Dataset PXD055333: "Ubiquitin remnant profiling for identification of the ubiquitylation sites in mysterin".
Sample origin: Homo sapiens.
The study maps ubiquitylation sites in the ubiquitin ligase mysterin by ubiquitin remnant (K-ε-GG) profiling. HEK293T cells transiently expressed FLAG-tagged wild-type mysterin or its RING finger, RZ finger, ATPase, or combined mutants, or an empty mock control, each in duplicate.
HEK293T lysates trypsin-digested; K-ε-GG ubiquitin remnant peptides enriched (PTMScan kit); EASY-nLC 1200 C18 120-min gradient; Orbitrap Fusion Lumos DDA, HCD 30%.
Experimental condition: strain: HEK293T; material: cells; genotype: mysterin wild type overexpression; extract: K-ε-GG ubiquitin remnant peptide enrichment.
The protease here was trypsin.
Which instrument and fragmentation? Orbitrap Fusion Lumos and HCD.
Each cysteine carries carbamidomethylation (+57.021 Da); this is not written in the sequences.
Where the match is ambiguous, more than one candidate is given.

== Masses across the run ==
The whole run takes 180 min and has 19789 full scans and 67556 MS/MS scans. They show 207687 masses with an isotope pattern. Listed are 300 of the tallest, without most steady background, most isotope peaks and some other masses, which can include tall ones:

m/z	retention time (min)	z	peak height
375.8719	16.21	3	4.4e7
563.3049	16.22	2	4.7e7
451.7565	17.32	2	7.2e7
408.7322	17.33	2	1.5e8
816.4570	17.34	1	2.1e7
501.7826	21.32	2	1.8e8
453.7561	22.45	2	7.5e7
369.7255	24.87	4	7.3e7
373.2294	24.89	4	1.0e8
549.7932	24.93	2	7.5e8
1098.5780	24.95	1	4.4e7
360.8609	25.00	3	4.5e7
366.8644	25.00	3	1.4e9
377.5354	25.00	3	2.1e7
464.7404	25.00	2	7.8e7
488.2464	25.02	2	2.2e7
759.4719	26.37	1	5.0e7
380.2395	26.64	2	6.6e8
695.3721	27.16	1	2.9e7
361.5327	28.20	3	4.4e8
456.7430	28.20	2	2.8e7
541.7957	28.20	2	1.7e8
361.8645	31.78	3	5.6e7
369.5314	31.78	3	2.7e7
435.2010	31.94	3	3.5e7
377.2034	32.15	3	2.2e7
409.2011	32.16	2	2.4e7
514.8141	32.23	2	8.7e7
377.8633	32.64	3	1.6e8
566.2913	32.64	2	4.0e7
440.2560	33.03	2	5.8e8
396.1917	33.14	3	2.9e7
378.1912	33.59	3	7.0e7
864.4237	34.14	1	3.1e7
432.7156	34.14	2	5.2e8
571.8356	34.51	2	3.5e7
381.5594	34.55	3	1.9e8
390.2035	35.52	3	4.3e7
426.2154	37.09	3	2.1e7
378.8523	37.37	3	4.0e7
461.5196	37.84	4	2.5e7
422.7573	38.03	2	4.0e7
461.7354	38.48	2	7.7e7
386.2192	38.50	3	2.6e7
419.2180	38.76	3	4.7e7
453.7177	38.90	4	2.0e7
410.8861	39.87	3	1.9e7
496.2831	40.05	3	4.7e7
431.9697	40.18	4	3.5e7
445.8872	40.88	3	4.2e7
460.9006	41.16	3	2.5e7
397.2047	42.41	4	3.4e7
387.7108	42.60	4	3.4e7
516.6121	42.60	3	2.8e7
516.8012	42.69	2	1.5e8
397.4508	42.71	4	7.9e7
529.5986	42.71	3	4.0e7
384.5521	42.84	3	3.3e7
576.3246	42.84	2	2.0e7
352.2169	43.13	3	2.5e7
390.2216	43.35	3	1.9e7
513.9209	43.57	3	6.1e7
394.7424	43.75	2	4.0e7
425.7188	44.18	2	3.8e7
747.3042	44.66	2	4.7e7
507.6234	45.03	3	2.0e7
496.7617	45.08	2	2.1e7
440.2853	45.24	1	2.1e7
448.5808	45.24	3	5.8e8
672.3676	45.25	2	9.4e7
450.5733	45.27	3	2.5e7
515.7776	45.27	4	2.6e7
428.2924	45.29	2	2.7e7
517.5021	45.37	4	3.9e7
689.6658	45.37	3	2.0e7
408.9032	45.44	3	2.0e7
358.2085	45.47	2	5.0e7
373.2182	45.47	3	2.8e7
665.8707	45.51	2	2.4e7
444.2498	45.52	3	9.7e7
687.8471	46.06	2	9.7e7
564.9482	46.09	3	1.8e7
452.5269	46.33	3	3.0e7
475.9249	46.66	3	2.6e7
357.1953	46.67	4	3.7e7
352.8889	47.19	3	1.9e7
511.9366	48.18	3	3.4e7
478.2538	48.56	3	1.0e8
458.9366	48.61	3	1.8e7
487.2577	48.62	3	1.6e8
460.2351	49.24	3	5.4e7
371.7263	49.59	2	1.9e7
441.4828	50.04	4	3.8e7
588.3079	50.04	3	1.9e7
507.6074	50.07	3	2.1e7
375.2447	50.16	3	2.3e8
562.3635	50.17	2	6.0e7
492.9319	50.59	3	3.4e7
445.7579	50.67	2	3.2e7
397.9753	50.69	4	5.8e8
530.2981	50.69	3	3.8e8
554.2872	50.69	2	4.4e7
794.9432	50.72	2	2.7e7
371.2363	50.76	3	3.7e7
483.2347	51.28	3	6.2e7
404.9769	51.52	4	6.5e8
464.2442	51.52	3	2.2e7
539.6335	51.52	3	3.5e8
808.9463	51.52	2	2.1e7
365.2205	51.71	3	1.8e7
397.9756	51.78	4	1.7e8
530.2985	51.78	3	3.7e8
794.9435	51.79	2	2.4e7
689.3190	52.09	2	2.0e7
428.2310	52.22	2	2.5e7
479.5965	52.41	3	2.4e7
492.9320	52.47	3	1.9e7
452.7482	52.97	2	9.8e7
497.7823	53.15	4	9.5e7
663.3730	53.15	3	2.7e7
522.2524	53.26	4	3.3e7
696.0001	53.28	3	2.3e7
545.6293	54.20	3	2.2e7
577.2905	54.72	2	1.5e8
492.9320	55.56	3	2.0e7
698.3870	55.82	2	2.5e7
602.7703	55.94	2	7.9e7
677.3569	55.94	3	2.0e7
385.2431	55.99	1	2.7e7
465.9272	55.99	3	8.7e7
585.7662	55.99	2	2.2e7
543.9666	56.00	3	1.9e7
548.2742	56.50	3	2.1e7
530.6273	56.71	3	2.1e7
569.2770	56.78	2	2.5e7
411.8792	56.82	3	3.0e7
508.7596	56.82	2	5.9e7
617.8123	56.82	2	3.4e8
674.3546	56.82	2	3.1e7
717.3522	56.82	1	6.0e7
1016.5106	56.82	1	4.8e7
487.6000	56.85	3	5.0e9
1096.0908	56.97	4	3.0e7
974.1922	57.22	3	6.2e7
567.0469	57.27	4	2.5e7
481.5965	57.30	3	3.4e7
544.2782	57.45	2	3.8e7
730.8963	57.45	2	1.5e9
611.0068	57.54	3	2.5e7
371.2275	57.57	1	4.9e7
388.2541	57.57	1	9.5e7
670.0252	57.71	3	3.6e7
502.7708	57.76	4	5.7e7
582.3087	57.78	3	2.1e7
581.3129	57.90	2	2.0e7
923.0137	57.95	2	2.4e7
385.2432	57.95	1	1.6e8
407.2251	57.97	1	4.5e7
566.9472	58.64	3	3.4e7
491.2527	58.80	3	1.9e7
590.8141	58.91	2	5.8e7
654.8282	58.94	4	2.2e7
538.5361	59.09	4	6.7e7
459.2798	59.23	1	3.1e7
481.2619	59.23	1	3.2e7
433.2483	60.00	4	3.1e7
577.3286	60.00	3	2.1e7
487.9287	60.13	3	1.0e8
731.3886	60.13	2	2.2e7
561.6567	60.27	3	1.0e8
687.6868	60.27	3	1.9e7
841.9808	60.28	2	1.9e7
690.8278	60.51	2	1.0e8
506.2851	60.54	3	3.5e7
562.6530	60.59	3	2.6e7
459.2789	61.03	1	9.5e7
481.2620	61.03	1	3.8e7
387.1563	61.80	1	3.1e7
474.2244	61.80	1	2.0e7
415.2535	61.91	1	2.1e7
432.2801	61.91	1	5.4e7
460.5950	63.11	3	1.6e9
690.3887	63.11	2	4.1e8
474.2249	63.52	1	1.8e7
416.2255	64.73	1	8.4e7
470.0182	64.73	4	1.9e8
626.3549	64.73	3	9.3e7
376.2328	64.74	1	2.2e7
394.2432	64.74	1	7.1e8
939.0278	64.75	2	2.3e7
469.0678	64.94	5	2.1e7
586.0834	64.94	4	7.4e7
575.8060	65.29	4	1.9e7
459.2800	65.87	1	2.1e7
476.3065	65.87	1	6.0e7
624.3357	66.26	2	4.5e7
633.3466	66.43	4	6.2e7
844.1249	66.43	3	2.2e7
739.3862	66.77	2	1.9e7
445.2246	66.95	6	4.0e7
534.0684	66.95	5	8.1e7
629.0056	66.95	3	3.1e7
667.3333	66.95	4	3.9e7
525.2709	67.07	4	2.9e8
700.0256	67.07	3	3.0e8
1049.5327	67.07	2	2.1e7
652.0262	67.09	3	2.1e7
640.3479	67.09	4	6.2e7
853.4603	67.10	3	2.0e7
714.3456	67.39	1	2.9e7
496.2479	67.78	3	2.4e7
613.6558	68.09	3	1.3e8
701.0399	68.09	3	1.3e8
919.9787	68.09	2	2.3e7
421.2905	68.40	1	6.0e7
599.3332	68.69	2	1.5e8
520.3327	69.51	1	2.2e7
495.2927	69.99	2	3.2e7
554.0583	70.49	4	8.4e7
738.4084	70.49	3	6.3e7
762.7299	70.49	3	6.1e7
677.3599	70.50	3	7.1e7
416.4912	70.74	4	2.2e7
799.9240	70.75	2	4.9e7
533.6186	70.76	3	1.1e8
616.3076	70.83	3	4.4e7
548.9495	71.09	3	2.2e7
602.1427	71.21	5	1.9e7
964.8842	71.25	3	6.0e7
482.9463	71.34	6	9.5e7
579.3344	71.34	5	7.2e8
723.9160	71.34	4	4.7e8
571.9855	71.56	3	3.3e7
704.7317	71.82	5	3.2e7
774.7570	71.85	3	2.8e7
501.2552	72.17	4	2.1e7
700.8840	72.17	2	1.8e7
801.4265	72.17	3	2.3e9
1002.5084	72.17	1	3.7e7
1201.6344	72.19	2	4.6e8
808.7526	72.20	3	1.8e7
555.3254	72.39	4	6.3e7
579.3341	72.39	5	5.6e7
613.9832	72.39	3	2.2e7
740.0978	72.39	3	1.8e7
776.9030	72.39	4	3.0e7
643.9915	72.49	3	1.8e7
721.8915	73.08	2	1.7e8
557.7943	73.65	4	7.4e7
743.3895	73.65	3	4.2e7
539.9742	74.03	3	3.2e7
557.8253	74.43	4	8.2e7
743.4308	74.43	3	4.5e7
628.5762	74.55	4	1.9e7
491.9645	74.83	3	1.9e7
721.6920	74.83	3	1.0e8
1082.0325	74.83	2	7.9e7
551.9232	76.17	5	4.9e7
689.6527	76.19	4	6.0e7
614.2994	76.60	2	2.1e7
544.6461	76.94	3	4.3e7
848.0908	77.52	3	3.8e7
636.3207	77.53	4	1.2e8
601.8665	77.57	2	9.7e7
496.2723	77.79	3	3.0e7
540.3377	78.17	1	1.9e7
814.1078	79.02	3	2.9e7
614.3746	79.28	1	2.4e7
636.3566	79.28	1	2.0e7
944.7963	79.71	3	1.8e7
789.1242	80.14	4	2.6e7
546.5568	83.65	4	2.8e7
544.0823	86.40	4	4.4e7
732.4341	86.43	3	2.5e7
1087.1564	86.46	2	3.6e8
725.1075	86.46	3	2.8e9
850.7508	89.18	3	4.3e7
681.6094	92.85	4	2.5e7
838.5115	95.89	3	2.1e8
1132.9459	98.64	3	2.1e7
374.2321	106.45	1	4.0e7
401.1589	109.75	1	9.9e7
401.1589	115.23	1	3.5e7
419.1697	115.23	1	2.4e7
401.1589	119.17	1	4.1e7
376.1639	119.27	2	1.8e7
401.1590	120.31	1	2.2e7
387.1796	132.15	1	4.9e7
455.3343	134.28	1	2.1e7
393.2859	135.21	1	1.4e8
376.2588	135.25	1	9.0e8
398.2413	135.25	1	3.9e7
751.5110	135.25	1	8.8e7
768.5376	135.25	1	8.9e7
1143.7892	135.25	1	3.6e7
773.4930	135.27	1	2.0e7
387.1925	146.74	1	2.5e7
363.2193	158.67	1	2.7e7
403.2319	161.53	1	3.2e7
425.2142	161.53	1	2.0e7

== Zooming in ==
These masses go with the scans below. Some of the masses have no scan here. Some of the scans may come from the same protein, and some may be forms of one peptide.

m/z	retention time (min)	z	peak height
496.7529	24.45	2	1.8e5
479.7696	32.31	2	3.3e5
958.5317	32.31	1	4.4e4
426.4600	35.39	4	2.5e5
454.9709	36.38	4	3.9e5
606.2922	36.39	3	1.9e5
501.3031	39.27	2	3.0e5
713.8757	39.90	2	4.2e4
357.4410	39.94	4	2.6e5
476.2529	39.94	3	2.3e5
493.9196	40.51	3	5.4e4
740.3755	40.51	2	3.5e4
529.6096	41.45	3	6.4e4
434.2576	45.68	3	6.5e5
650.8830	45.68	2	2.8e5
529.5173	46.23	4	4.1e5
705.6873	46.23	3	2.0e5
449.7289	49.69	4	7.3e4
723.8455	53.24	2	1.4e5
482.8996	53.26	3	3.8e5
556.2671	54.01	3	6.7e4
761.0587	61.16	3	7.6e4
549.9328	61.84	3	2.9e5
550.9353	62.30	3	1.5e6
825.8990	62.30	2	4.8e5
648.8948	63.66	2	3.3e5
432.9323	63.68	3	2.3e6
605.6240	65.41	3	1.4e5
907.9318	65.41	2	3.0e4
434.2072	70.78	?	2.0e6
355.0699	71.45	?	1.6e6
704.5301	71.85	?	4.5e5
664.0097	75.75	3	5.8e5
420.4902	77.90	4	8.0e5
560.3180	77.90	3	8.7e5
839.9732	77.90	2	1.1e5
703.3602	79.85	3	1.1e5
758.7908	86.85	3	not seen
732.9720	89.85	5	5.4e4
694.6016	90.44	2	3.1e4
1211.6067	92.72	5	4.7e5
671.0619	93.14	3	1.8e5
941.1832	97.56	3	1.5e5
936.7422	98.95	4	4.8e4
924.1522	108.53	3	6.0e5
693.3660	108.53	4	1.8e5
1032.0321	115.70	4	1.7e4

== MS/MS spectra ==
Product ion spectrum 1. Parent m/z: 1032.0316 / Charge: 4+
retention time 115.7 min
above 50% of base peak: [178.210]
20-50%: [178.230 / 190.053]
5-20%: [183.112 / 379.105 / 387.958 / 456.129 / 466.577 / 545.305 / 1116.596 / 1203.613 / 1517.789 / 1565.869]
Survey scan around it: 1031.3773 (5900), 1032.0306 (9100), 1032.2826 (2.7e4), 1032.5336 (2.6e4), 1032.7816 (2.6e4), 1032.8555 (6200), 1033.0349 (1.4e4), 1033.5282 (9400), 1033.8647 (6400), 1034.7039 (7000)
Assignment: [Acetyl]-M[Oxidation]MPTPVILLK[GG]EGTDSSQGIPQLVSNISACQVIAEAVR
ID confidence: about even
Explained peaks: 190.053 [b1+]; 1203.613 [y11+]; 1517.789 [y14+]; 1116.596 [y10+]; 545.305 [y5+]

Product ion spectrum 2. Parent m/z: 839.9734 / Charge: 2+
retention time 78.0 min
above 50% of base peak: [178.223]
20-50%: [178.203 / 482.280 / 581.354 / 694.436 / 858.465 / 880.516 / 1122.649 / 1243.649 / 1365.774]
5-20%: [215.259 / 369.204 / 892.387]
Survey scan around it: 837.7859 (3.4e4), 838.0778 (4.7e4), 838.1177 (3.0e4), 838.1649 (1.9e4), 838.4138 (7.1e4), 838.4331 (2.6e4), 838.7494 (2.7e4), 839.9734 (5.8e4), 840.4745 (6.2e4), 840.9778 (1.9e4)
Assignment: NSLK[GG]ELWLVIHGR
ID confidence: almost certain
Explained peaks: 880.516 [y7+]; 1122.649 [y9+]; 694.436 [y6+]; 482.280 [y4+]; 581.354 [y5+]; 369.204 [y3+]

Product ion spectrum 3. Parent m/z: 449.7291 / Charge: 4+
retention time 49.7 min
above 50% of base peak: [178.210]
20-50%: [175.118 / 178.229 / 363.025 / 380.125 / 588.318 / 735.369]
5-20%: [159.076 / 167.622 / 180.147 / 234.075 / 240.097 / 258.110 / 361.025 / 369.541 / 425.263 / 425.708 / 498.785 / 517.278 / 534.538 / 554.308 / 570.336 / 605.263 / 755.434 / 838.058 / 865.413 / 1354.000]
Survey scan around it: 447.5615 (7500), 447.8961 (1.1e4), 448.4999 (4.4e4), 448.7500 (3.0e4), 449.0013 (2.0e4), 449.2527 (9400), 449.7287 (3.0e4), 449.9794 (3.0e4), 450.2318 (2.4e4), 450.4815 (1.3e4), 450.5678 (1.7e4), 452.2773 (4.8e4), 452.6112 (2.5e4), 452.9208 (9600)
Assignment: EQGDLQEK[GG]SLEHLR
ID confidence: highly likely
Explained peaks: 175.118 [y1+]; 425.263 [y3+]; 554.308 [y4+]; 498.785 [y7++]; 240.097 [b2-H2O+]; 258.110 [b2+]

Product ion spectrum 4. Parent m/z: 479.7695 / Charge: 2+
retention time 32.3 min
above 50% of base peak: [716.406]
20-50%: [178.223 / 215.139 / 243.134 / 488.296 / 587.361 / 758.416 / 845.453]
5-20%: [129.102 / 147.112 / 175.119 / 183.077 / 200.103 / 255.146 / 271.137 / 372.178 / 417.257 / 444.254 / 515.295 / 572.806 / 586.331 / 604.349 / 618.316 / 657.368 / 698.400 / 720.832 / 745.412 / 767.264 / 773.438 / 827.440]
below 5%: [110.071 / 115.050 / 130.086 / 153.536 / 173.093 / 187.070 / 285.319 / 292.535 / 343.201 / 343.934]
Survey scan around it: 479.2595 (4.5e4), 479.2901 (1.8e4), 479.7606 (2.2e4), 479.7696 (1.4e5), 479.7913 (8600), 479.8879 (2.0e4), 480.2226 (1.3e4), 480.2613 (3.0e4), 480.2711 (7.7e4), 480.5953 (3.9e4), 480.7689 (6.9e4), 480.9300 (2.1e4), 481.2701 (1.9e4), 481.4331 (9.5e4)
Assignment: LEEVAK[GG]R
ID confidence: almost certain
Explained peaks: 716.406 [y5+]; 215.139 [a2+]; 243.134 [b2+]; 845.453 [y6+]; 587.361 [y4+]; 488.296 [y3+]; 175.119 [y1+]; 372.178 [b3+]; 698.400 [y5-H2O+]; 827.440 [y6-H2O+]; 417.257 [y2+]

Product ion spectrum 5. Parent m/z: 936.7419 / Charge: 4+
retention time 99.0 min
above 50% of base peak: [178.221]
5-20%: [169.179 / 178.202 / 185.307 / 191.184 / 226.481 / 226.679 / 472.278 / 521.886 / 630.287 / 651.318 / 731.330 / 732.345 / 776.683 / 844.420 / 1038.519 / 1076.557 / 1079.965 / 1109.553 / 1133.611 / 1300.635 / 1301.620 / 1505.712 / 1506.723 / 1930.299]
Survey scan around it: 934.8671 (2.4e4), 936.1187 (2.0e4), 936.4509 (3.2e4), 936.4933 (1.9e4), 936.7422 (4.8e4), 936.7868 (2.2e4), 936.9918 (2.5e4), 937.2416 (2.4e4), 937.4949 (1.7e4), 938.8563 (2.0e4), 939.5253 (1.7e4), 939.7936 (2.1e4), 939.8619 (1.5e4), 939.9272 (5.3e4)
Assignment: FATHGAALTVK[GG]NLSPVVSNELLEQAFSQFGPVEK selected as M+1
ID confidence: about even
Explained peaks: 1038.519 [y9+]; 472.278 [y4+]; 1109.553 [y10+]

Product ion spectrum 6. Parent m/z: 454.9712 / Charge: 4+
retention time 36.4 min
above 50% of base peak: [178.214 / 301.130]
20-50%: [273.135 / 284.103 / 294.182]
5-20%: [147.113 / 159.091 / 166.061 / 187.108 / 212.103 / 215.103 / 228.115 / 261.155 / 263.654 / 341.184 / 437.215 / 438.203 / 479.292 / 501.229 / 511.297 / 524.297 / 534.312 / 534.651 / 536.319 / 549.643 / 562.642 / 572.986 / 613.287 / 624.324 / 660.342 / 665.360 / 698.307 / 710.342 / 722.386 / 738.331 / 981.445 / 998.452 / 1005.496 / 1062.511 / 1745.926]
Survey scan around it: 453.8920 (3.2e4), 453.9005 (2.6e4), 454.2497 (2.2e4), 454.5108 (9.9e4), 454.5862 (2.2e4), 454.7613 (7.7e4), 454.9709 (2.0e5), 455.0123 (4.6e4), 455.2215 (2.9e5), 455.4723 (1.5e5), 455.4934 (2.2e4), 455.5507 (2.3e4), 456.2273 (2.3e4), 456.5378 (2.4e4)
Assignment: YHPDKNPNEGEK[GG]FK
ID confidence: almost certain
Explained peaks: 301.130 [b2+]; 273.135 [a2+]; 294.182 [y2+]; 536.319 [y3+]; 722.386 [y5+]; 665.360 [y4+]; 341.184 [int PDK]; 147.113 [y1+]; 738.331 [b6-NH3+]; 1062.511 [y8+]; 710.342 [y11++]

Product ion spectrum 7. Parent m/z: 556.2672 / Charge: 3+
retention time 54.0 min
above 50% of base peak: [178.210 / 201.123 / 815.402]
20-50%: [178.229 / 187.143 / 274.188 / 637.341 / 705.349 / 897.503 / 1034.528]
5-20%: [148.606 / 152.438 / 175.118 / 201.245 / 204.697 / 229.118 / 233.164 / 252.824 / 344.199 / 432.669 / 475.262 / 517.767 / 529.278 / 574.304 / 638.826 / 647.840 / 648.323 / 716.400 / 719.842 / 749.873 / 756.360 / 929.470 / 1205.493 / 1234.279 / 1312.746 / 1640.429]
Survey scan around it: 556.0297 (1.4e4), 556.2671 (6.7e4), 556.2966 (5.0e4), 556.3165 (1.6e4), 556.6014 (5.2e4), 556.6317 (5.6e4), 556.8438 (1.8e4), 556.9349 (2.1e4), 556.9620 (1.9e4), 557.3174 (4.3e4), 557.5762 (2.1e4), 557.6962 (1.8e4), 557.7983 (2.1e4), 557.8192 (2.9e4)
Assignment: DLFSM[Oxidation]K[GG]PDQSNVR
ID confidence: almost certain
Explained peaks: 201.123 [a2+]; 815.402 [y7+]; 274.188 [y2+]; 475.262 [y4+]; 719.842 [y11++]; 529.278 [y8++]; 175.118 [y1+]; 229.118 [b2+]

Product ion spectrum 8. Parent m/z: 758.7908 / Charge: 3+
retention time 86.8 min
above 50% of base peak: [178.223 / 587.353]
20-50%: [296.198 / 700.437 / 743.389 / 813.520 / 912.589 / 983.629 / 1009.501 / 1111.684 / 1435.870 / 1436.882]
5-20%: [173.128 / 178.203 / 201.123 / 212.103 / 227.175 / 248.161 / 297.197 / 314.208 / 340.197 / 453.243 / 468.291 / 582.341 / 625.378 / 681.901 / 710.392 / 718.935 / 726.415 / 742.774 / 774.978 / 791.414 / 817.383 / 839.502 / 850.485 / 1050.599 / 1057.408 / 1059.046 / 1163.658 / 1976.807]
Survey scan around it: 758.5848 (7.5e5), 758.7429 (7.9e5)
Assignment: no reliable match

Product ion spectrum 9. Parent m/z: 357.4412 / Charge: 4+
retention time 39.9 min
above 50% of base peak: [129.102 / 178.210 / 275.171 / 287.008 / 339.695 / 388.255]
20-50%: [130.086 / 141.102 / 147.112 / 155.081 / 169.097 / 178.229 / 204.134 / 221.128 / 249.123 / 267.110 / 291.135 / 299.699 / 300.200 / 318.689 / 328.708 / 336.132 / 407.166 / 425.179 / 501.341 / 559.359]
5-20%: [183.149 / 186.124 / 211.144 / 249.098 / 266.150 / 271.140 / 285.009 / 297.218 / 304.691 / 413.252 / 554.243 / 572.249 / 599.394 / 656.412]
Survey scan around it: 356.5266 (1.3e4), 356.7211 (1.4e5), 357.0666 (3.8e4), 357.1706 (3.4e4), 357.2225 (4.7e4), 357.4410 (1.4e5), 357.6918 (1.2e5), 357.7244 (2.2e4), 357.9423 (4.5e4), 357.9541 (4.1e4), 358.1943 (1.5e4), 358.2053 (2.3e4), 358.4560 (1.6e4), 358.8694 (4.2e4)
Assignment: EHSAFQAPAVK[GG]K
ID confidence: almost certain
Explained peaks: 129.102 [y1-H2O+]; 147.112 [y1+]; 407.166 [b4-H2O+]; 559.359 [y4+]; 328.708 [y5++]; 130.086 [y1-NH3+]; 267.110 [b2+]; 336.132 [b3-H2O+]; 425.179 [b4+]; 249.098 [b2-H2O+]; 572.249 [b5+]; 656.412 [y5+]; 413.252 [int AVK[GG]]; 554.243 [b5-H2O+]

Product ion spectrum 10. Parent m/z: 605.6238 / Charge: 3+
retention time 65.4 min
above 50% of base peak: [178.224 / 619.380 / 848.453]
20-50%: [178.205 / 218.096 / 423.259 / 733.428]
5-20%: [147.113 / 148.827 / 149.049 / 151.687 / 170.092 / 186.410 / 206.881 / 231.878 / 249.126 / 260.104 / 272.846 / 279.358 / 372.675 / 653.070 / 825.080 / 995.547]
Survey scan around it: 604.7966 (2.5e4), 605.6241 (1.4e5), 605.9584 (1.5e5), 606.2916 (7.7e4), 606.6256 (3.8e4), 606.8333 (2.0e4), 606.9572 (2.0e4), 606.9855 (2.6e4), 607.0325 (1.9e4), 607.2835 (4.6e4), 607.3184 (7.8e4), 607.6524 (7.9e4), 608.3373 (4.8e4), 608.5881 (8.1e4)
Assignment: NMK[GG]SMNFDNPVYLK
ID confidence: highly likely
Explained peaks: 619.380 [y5+]; 848.453 [y7+]; 423.259 [y3+]; 733.428 [y6+]; 218.096 [a2+]; 147.113 [y1+]

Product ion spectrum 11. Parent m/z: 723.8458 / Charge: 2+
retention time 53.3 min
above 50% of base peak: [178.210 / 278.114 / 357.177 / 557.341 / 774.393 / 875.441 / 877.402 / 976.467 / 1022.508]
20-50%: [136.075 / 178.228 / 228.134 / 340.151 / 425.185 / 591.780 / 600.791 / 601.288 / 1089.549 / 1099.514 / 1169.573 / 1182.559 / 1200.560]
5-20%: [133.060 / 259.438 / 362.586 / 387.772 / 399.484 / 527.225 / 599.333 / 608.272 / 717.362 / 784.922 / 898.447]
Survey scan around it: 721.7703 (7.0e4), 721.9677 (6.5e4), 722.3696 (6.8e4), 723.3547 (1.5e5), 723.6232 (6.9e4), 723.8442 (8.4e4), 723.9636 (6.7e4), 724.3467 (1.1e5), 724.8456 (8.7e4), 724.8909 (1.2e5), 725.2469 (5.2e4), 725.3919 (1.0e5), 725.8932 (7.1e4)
Assignment: YNFFTGCPK[GG]AK
ID confidence: highly likely
Runners-up: YNFFTGCPKAK[GG] - less likely
Same sequence; the site is what is uncertain.
Explained peaks, taking the likeliest candidate: 875.441 [y7+]; 278.114 [b2+]; 1022.508 [y8+]; 557.341 [y4+]; 774.393 [y6+]; 136.075 [imm Y]; 425.185 [b3+]; 1169.573 [y9+]

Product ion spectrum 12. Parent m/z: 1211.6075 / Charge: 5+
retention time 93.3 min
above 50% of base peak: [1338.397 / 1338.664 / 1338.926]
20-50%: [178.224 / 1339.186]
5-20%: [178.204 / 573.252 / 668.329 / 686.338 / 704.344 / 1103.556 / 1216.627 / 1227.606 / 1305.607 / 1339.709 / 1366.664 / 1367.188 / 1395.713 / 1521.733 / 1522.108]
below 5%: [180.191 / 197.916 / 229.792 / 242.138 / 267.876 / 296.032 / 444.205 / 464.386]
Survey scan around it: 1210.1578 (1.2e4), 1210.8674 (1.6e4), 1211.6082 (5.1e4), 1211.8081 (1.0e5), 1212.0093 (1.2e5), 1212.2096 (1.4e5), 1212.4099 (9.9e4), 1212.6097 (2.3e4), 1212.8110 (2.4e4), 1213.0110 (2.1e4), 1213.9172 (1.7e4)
Assignment: no peptide assigned

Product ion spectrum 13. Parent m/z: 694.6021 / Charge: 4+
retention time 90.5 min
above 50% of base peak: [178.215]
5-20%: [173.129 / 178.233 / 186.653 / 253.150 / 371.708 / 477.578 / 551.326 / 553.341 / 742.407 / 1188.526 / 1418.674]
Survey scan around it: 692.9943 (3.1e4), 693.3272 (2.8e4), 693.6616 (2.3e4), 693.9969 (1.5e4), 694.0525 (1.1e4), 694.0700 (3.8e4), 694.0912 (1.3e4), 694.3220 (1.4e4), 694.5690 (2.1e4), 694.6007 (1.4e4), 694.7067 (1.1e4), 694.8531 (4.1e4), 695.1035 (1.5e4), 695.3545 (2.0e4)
Assignment: K[GG]NLSKGYNQRPEGSKEESHM[Oxidation]VVK
ID confidence: less likely
Runners-up: KNLSKGYNQRPEGSK[GG]EESHM[Oxidation]VVK - less likely; KNLSK[GG]GYNQRPEGSKEESHM[Oxidation]VVK - less likely
Same sequence; the site is what is uncertain.
Explained peaks, taking the likeliest candidate: 742.407 [b6+]; 371.708 [b6++]; 173.129 [y3++]

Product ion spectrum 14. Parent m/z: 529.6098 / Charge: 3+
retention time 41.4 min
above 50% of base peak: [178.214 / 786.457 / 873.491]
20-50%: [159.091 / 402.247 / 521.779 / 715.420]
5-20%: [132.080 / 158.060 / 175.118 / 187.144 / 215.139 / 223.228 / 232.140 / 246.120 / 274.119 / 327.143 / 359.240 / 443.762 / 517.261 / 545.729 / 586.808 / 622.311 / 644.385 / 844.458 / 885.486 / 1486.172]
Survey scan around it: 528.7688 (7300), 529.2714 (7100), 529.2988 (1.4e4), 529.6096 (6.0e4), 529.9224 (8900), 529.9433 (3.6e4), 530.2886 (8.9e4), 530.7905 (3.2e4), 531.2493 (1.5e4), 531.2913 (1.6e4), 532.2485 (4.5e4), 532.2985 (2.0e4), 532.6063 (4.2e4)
Assignment: LTEAAEQNK[GG]EAIR
ID confidence: almost certain
Explained peaks: 187.144 [a2+]; 844.458 [y6+]; 175.118 [y1+]; 622.311 [y10++]; 215.139 [b2+]; 586.808 [y9++]; 359.240 [y3+]

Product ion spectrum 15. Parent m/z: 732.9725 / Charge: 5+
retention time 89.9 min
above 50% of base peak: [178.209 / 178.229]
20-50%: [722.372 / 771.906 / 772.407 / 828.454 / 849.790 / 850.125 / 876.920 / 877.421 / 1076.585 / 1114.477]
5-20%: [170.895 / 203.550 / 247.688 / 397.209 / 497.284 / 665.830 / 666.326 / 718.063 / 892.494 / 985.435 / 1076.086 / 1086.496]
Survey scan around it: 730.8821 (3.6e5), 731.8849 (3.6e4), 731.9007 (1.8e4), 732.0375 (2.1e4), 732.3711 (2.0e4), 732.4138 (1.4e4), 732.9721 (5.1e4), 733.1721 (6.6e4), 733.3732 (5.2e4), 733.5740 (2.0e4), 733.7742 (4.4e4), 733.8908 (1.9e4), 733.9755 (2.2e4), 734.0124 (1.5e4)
Assignment: ITFHGEGDQEPGLEPGDIIIVLDQK[GG]DHAVFTR
ID confidence: about even
Explained peaks: 850.125 [y22+++ iso1]; 772.407 [y12++ iso1]; 1076.585 [y18++ iso1]; 722.372 [y11++]; 771.906 [y12++]; 828.454 [y13++]; 1114.477 [b10+]; 849.790 [y22+++]; 985.435 [b9+]; 666.326 [y10++ iso1]; 397.209 [int EPGL]; 665.830 [y10++]; 1076.086 [y18++]

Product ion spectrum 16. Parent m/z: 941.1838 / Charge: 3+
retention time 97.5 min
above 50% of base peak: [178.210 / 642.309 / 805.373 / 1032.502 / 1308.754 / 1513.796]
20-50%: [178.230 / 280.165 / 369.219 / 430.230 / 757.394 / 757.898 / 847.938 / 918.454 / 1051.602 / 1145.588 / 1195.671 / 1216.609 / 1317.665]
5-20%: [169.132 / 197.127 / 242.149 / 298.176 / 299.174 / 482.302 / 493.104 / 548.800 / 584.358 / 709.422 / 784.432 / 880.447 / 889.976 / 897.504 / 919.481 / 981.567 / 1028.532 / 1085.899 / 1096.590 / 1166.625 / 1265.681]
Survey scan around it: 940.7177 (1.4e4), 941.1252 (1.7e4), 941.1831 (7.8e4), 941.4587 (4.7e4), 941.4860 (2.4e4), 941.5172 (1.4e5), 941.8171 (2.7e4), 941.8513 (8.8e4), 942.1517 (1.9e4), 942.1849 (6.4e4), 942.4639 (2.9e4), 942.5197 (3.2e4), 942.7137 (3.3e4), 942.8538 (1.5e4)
Assignment: GILQLDK[GG]VDVIPVTAINLYPDGPEK
ID confidence: almost certain
Explained peaks: 642.309 [y6+]; 1308.754 [b11+]; 1513.796 [y14+]; 1032.502 [y9+]; 805.373 [y7+]; 1145.588 [y10+]; 1317.665 [y12+]; 1195.671 [b10+]; 757.898 [y14++ iso1]; 1216.609 [y11+]; 280.165 [int PVT-H2O]; 918.454 [y8+]; 757.394 [y14++]; 430.230 [y4+]; 169.132 [int PV-CO]; 298.176 [int PVT]; 1096.590 [b9+]; 548.800 [b9++]; 242.149 [int LQ]; 197.127 [int PV]; 981.567 [b8+]; 299.174 [int AIN]

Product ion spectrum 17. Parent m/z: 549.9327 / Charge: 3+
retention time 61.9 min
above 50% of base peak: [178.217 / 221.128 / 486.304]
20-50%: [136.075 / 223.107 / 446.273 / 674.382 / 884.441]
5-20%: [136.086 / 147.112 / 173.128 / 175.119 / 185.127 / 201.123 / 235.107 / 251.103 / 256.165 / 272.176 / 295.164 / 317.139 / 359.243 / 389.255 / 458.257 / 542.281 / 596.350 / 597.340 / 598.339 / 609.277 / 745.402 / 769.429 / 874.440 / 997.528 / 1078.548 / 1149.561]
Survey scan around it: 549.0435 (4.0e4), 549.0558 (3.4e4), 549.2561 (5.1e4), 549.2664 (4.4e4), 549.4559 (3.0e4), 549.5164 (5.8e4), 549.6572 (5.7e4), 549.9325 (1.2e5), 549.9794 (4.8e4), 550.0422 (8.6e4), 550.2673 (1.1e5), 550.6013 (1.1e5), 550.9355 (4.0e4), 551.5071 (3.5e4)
Assignment: TFSYAGFEMQPK[GG]K
ID confidence: almost certain
Explained peaks: 486.304 [y3+]; 221.128 [a2+]; 223.107 [int SY-CO]; 136.075 [imm Y]; 1078.548 [y8+]; 745.402 [y5+]; 1149.561 [y9+]; 874.440 [y6+]; 147.112 [y1+]; 609.277 [b6-H2O+]; 389.255 [y2+]; 251.103 [int SY]; 596.350 [y4-H2O+]; 597.340 [y4-NH3+]; 235.107 [int FS]

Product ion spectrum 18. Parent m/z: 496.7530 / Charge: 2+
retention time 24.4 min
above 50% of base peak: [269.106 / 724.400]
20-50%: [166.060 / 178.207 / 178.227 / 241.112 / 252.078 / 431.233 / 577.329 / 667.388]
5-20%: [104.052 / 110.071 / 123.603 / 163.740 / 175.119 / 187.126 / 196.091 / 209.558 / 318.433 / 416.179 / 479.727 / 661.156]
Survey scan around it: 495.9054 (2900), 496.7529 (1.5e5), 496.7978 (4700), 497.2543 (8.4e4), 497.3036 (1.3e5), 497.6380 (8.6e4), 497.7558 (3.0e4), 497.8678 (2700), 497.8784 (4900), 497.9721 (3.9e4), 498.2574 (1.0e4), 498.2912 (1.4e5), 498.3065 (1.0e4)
Assignment: MHFSKTK[GG]
ID confidence: more likely than not
Runners-up: MHFSK[GG]TK - less likely
Same sequence; the site is what is uncertain.
Explained peaks, taking the likeliest candidate: 724.400 [y5+]; 269.106 [b2+]; 431.233 [y6++]; 577.329 [y4+]; 241.112 [a2+]; 416.179 [b3+]; 110.071 [imm H]; 104.052 [imm M]

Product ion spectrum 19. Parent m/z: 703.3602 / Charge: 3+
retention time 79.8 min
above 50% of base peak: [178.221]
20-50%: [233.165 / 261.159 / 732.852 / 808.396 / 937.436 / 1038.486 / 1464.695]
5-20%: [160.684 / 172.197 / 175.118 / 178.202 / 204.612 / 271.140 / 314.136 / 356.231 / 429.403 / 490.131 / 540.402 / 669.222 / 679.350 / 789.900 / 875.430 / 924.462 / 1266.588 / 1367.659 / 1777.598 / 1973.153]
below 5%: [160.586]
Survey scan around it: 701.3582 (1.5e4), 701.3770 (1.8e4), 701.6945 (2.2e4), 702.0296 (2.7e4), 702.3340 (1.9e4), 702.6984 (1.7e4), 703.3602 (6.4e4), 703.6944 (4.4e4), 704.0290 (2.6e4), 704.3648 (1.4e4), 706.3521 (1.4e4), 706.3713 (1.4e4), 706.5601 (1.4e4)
Assignment: LFVGNLPTDITEEDFK[GG]R
ID confidence: almost certain
Explained peaks: 1464.695 [y11+]; 1038.486 [y7+]; 732.852 [y11++]; 233.165 [a2+]; 937.436 [y6+]; 261.159 [b2+]; 808.396 [y5+]; 679.350 [y4+]; 1266.588 [y9+]; 271.140 [int VGN]; 924.462 [y15++]; 1367.659 [y10+]; 314.136 [int PTD]; 175.118 [y1+]

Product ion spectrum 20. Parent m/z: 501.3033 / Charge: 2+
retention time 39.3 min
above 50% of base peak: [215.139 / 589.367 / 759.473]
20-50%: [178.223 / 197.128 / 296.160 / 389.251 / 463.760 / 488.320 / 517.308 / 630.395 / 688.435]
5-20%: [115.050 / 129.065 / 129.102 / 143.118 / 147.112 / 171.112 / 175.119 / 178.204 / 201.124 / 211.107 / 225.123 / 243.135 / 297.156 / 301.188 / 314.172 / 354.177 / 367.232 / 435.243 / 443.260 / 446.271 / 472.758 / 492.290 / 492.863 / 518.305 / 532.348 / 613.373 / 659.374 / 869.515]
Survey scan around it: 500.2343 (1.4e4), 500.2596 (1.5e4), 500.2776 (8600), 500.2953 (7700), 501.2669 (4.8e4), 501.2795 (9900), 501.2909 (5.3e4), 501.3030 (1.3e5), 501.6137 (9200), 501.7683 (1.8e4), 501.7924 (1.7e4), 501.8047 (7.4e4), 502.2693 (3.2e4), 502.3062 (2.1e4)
Assignment: EIAVTVK[GG]K
ID confidence: almost certain
Explained peaks: 589.367 [y4+]; 215.139 [a2+]; 759.473 [y6+]; 389.251 [y2+]; 688.435 [y5+]; 488.320 [y3+]; 296.160 [b3-H2O+]; 314.172 [b3+]; 129.102 [y1-H2O+]; 143.118 [int AV-CO]; 243.135 [b2+]; 443.260 [int TVK[GG]]; 225.123 [b2-H2O+]; 201.124 [int VT]; 171.112 [int AV]; 147.112 [y1+]

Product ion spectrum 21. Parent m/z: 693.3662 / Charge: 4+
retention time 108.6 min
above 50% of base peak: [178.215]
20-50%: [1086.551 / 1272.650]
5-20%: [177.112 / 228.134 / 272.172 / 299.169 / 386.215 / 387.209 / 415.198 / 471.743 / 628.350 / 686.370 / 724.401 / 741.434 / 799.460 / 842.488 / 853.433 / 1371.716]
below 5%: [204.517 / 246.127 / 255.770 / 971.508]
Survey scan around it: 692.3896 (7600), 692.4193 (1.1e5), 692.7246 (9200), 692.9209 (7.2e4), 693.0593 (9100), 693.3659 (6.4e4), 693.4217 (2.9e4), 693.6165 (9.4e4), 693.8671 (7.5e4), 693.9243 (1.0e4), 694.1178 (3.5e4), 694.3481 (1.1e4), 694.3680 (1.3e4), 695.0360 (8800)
Assignment: INALTAASEAACLIVSVDETIK[GG]NPR
ID confidence: almost certain
Explained peaks: 1086.551 [y8+]; 1272.650 [y10+]; 628.350 [y4+]; 272.172 [y2+]; 1371.716 [y11+]; 386.215 [y3+]; 842.488 [y6+]; 228.134 [b2+]; 741.434 [y5+]; 853.433 [b9-H2O+]; 799.460 [y13++]; 299.169 [b3+]; 724.401 [b8-H2O+]; 686.370 [y11++]; 971.508 [y7+]

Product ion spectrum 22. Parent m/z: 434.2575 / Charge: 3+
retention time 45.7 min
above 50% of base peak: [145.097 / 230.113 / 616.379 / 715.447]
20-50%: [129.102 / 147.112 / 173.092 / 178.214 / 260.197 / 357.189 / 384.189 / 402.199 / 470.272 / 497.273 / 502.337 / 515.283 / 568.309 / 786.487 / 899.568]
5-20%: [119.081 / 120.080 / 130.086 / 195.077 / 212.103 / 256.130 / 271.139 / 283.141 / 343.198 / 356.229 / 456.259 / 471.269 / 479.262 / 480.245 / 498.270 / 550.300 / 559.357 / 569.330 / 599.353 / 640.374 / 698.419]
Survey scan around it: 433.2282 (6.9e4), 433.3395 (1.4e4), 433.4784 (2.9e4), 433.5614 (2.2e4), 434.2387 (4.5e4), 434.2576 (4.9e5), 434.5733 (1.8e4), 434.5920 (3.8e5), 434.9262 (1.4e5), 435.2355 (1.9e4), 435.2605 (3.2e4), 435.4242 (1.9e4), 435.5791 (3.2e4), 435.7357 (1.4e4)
Assignment: TATQLAVNK[GG]IK
ID confidence: almost certain
Explained peaks: 616.379 [y4+]; 715.447 [y5+]; 145.097 [a2+]; 230.113 [int TQ]; 786.487 [y6+]; 173.092 [b2+]; 502.337 [y3+]; 470.272 [int NK[GG]I]; 402.199 [b4+]; 384.189 [b4-H2O+]; 357.189 [int NK[GG]]; 515.283 [b5+]; 260.197 [y2+]; 129.102 [y1-H2O+]; 899.568 [y7+]; 497.273 [b5-H2O+]; 147.112 [y1+]; 568.309 [b6-H2O+]; 343.198 [int TQL]; 456.259 [int VNK[GG]]; 599.353 [y4-NH3+]; 130.086 [y1-NH3+]; 256.130 [b3-H2O+]; 698.419 [y5-NH3+]; 212.103 [int TQ-H2O]; 356.229 [int K[GG]I]

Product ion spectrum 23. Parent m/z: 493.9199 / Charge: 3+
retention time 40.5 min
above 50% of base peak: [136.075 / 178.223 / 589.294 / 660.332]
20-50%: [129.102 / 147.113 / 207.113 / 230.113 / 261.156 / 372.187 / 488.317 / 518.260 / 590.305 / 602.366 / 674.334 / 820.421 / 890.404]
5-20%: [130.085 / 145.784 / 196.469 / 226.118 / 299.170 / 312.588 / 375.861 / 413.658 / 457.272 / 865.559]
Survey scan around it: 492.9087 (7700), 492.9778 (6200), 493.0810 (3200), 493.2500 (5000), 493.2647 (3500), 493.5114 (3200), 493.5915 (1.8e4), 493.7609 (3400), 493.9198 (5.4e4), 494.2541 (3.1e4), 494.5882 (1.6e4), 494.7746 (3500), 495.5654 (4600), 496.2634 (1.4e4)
Assignment: YAK[GG]LTEAAEQNK
ID confidence: almost certain
Explained peaks: 136.075 [imm Y]; 589.294 [y5+]; 660.332 [y6+]; 129.102 [y1-H2O+]; 261.156 [y2+]; 207.113 [a2+]; 372.187 [y3-NH3+]; 147.113 [y1+]; 820.421 [b6+]; 518.260 [y4+]; 130.085 [y1-NH3+]

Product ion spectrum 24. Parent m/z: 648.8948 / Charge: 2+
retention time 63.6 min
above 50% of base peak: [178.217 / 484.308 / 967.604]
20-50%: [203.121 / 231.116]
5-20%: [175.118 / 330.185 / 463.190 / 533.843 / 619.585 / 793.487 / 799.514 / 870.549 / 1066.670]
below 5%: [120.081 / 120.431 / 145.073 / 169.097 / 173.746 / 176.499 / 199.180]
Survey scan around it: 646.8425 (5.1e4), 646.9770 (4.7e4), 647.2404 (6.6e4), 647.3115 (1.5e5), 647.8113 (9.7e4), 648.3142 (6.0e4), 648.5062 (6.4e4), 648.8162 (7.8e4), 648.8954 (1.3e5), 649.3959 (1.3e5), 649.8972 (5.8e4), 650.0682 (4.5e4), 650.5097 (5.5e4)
Assignment: MVVPAALK[GG]VVR
ID confidence: almost certain
Explained peaks: 967.604 [y8+]; 484.308 [y8++]; 231.116 [b2+]; 203.121 [a2+]; 533.843 [y9++]; 799.514 [y6+]; 870.549 [y7+]; 1066.670 [y9+]; 330.185 [b3+]; 175.118 [y1+]; 169.097 [int PA]

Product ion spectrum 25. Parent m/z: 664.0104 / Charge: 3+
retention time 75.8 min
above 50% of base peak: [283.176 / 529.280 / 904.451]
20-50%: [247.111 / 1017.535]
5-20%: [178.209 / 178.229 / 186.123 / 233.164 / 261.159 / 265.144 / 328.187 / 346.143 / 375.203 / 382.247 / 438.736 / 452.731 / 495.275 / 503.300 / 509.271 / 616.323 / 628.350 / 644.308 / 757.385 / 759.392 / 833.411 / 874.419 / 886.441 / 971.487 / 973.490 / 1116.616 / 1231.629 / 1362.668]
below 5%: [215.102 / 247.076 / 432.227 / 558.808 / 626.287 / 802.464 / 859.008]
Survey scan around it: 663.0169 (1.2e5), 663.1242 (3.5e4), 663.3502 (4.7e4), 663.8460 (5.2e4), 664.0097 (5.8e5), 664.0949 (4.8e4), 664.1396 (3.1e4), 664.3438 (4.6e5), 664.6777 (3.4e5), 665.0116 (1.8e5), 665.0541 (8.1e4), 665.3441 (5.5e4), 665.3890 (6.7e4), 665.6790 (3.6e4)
Assignment: unknown

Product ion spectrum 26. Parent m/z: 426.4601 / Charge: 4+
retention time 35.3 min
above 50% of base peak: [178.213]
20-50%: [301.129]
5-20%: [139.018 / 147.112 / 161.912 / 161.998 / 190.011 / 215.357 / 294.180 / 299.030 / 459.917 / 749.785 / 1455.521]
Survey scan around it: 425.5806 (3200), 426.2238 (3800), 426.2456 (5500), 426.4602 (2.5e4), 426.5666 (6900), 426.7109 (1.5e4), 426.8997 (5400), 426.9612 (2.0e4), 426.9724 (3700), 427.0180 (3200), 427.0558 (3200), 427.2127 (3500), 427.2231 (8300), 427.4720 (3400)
Against scan 6, this peptide measures about 114.04 Da lighter. The peaks in common include that scan's b2+, y1+ and y2+.
Assignment: YHPDKNPNEGEKFK
ID confidence: about even
Explained peaks: 301.129 [b2+]; 294.180 [y2+]; 147.112 [y1+]

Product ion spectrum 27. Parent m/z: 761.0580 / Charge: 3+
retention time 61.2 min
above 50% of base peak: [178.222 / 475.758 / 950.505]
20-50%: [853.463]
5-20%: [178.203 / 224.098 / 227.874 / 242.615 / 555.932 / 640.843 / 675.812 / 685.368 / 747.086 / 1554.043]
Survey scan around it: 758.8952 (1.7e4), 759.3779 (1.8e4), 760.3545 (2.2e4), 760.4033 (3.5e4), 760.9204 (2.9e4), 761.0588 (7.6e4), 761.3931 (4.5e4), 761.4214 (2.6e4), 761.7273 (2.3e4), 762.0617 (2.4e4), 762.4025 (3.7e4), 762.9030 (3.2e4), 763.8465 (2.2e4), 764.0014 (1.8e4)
Assignment: ALK[GG]ALQDMSSTAPPAPQPSTR
ID confidence: about even
Explained peaks: 475.758 [y9++]; 950.505 [y9+]; 853.463 [y8+]; 685.368 [y6+]

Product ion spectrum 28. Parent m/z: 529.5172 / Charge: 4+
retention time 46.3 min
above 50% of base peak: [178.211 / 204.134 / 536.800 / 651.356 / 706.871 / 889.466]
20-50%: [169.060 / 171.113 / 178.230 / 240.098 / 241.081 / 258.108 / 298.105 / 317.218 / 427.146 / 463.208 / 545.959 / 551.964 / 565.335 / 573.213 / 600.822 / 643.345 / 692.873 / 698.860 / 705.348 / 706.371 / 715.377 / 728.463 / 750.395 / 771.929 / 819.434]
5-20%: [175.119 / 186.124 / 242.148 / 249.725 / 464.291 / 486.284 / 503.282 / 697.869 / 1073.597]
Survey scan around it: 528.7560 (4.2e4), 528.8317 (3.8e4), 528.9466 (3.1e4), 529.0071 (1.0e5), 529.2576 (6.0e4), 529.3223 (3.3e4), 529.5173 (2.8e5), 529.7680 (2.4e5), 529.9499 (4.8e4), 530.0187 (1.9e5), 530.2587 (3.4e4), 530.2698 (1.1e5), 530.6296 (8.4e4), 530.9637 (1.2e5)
Assignment: EGEEQLQTQHQK[GG]TFIGK
ID confidence: almost certain
Explained peaks: 706.871 [y11-NH3++]; 651.356 [y10++]; 204.134 [y2+]; 536.800 [y8++]; 706.371 [y11-H2O++]; 715.377 [y11++]; 169.060 [b2-H2O+]; 240.098 [int EQ-H2O]; 317.218 [y3+]; 565.335 [y5+]; 600.822 [y9++]; 573.213 [b5+]; 298.105 [b3-H2O+]; 771.929 [y12++]; 258.108 [int EQ]; 171.113 [int IG]; 427.146 [b4-H2O+]; 186.124 [y2-H2O+]; 464.291 [y4+]; 242.148 [int QL]

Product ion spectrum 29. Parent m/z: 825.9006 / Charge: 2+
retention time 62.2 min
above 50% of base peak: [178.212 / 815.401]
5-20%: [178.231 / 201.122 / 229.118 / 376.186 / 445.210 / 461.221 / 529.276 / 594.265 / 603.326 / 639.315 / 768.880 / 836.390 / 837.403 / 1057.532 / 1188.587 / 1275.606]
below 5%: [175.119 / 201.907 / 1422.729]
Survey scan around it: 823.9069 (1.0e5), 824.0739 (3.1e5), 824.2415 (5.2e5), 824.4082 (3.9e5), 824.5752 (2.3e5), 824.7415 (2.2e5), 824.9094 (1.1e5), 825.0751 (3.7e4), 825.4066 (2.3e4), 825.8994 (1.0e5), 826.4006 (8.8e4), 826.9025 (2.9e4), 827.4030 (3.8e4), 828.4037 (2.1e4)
Against scan 7, the neutral mass is about 15.99 Da lighter. The peaks in common include scan 7's b2+, y1+, y7+ and y8++.
Assignment: DLFSMK[GG]PDQSNVR
ID confidence: almost certain
Explained peaks: 815.401 [y7+]; 1275.606 [y10+]; 1057.532 [y8+]; 229.118 [b2+]; 529.276 [y8++]; 603.326 [y5+]; 461.221 [int SMK[GG]]; 445.210 [b4-H2O+]; 201.122 [a2+]; 1188.587 [y9+]; 376.186 [b3+]; 836.390 [b6+]; 594.265 [b5+]; 175.119 [y1+]

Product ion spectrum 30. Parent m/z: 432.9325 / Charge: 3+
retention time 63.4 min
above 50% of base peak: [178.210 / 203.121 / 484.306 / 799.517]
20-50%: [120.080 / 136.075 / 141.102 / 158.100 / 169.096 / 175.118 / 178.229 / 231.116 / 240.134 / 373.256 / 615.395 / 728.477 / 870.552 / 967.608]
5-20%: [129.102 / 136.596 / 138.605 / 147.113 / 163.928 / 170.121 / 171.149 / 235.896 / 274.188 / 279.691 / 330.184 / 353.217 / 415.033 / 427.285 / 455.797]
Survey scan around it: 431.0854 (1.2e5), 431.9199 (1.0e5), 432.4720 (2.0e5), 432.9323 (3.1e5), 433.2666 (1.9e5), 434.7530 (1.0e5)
Same neutral mass as scan 24, in a different charge state and at about the same time. The peaks in common include scan 24's b2+, b3+, y1+, y6+, y7+, y8+ and y8++.
Assignment: MVVPAALK[GG]VVR
ID confidence: almost certain
Explained peaks: 203.121 [a2+]; 799.517 [y6+]; 484.306 [y8++]; 870.552 [y7+]; 231.116 [b2+]; 615.395 [y4+]; 175.118 [y1+]; 728.477 [y5+]; 373.256 [y3+]; 967.608 [y8+]; 141.102 [int PA-CO]; 169.096 [int PA]; 240.134 [int PAA]; 274.188 [y2+]; 353.217 [int PAAL]; 330.184 [b3+]

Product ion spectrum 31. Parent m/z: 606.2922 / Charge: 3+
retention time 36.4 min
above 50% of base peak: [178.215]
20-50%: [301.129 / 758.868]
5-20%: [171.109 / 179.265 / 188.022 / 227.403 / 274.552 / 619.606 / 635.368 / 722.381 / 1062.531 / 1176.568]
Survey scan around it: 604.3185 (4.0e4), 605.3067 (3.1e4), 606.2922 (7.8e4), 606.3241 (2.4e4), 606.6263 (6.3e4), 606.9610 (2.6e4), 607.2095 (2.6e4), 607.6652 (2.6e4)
Same neutral mass as scan 6, at another charge and at about the same time. The peaks in common include scan 6's b2+, y5+ and y8+.
Assignment: YHPDKNPNEGEK[GG]FK
ID confidence: highly likely
Explained peaks: 758.868 [y12++]; 301.129 [b2+]; 1062.531 [y8+]; 1176.568 [y9+]; 722.381 [y5+]

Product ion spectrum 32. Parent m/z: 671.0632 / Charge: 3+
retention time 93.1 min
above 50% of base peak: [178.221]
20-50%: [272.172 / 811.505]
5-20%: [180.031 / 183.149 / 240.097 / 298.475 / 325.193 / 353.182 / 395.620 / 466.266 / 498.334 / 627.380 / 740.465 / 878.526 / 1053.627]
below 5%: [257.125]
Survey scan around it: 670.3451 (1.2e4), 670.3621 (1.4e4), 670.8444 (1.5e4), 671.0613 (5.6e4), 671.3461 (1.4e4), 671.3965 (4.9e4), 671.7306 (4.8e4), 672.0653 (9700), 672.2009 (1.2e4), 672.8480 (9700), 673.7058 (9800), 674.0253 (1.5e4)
Assignment: QQLLIGAYAK[GG]ALEIIPR
ID confidence: highly likely
Explained peaks: 811.505 [y7+]; 272.172 [y2+]; 740.465 [y6+]; 627.380 [y5+]; 353.182 [b3-NH3+]; 466.266 [b4-NH3+]; 240.097 [b2-NH3+]; 1053.627 [y8+]; 498.334 [y4+]; 257.125 [b2+]

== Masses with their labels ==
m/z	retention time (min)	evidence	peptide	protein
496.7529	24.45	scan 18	MHFSKTK[GG] (site uncertain)	TRAM1
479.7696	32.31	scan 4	LEEVAK[GG]R	CYB5B
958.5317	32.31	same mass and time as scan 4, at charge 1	LEEVAK[GG]R	CYB5B
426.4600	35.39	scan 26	YHPDKNPNEGEKFK (uncertain)	DNAJA1, if the peptide is right
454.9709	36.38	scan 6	YHPDKNPNEGEK[GG]FK	DNAJA1
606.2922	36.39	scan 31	YHPDKNPNEGEK[GG]FK	DNAJA1
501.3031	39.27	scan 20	EIAVTVK[GG]K	CCT7
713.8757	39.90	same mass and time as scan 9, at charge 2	EHSAFQAPAVK[GG]K	TRAM1
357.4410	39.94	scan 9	EHSAFQAPAVK[GG]K	TRAM1
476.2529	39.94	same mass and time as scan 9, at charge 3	EHSAFQAPAVK[GG]K	TRAM1
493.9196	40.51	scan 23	YAK[GG]LTEAAEQNK	NEFM
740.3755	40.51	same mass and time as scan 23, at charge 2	YAK[GG]LTEAAEQNK	NEFM
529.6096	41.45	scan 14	LTEAAEQNK[GG]EAIR	NEFM
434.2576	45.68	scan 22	TATQLAVNK[GG]IK	CCT7
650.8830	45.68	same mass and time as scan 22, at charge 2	TATQLAVNK[GG]IK	CCT7
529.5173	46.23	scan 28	EGEEQLQTQHQK[GG]TFIGK	POLR2B
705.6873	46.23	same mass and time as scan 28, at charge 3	EGEEQLQTQHQK[GG]TFIGK	POLR2B
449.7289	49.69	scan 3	EQGDLQEK[GG]SLEHLR	PCNT
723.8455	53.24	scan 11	YNFFTGCPK[GG]AK (site uncertain)	CCT7
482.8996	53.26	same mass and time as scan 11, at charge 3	YNFFTGCPK[GG]AK (site uncertain)	CCT7
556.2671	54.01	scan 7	DLFSM[Oxidation]K[GG]PDQSNVR	SLC12A7
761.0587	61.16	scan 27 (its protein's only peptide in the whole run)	ALK[GG]ALQDMSSTAPPAPQPSTR (uncertain)	INPPL1, if the peptide is right (rests on one peptide)
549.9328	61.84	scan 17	TFSYAGFEMQPK[GG]K	CCT7
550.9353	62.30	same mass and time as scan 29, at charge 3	DLFSMK[GG]PDQSNVR	SLC12A7
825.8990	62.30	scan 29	DLFSMK[GG]PDQSNVR	SLC12A7
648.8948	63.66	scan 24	MVVPAALK[GG]VVR	RPL13A (or a close relative)
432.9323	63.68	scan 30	MVVPAALK[GG]VVR	RPL13A (or a close relative)
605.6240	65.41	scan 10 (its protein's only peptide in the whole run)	NMK[GG]SMNFDNPVYLK	VLDLR (rests on one peptide)
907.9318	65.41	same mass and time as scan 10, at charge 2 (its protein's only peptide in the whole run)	NMK[GG]SMNFDNPVYLK	VLDLR (rests on one peptide)
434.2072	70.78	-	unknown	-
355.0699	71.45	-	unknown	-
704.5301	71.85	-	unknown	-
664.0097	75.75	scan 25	unknown	-
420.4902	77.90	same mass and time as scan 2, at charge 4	NSLK[GG]ELWLVIHGR	CYB5B
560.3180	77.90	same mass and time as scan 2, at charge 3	NSLK[GG]ELWLVIHGR	CYB5B
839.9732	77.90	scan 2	NSLK[GG]ELWLVIHGR	CYB5B
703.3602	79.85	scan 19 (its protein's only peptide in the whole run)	LFVGNLPTDITEEDFK[GG]R	PSPC1 (rests on one peptide)
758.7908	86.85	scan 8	unknown	-
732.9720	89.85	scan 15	ITFHGEGDQEPGLEPGDIIIVLDQK[GG]DHAVFTR (uncertain)	DNAJA1, if the peptide is right
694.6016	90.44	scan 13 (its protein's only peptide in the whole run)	K[GG]NLSKGYNQRPEGSKEESHM[Oxidation]VVK (only a guess)	LINC00305, if the peptide is right (rests on one peptide)
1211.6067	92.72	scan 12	unknown	-
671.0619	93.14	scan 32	QQLLIGAYAK[GG]ALEIIPR	CCT7
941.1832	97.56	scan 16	GILQLDK[GG]VDVIPVTAINLYPDGPEK	GINM1
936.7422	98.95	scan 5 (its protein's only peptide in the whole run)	FATHGAALTVK[GG]NLSPVVSNELLEQAFSQFGPVEK selected as M+1 (uncertain)	PSPC1, if the peptide is right (rests on one peptide)
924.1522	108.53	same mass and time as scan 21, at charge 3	INALTAASEAACLIVSVDETIK[GG]NPR	CCT7
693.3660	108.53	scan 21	INALTAASEAACLIVSVDETIK[GG]NPR	CCT7
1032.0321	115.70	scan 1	[Acetyl]-M[Oxidation]MPTPVILLK[GG]EGTDSSQGIPQLVSNISACQVIAEAVR (uncertain)	CCT7, if the peptide is right

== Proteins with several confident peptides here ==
- Scans 2 and 4: 2 peptides of Cytochrome b5 type B (CYB5B, O43169). These scans cover residues 29-48 of its 150 residues.
- Scans 9 and 18: 2 peptides of Translocating chain-associated membrane protein 1 (TRAM1, Q15629). These scans cover residues 109-115 and 325-336 of its 374 residues.
- Scans 11, 17, 20, 21, 22 and 32: 6 peptides of T-complex protein 1 subunit eta (CCT7, Q99832). These scans cover residues 127-145, 219-231, 358-368, 431-447 and 500-524 of its 543 residues. Scan 1 may belong here too.
- Scans 14 and 23: 2 peptides of Neurofilament medium polypeptide (NEFM, P07197). These scans cover residues 296-311 of its 916 residues.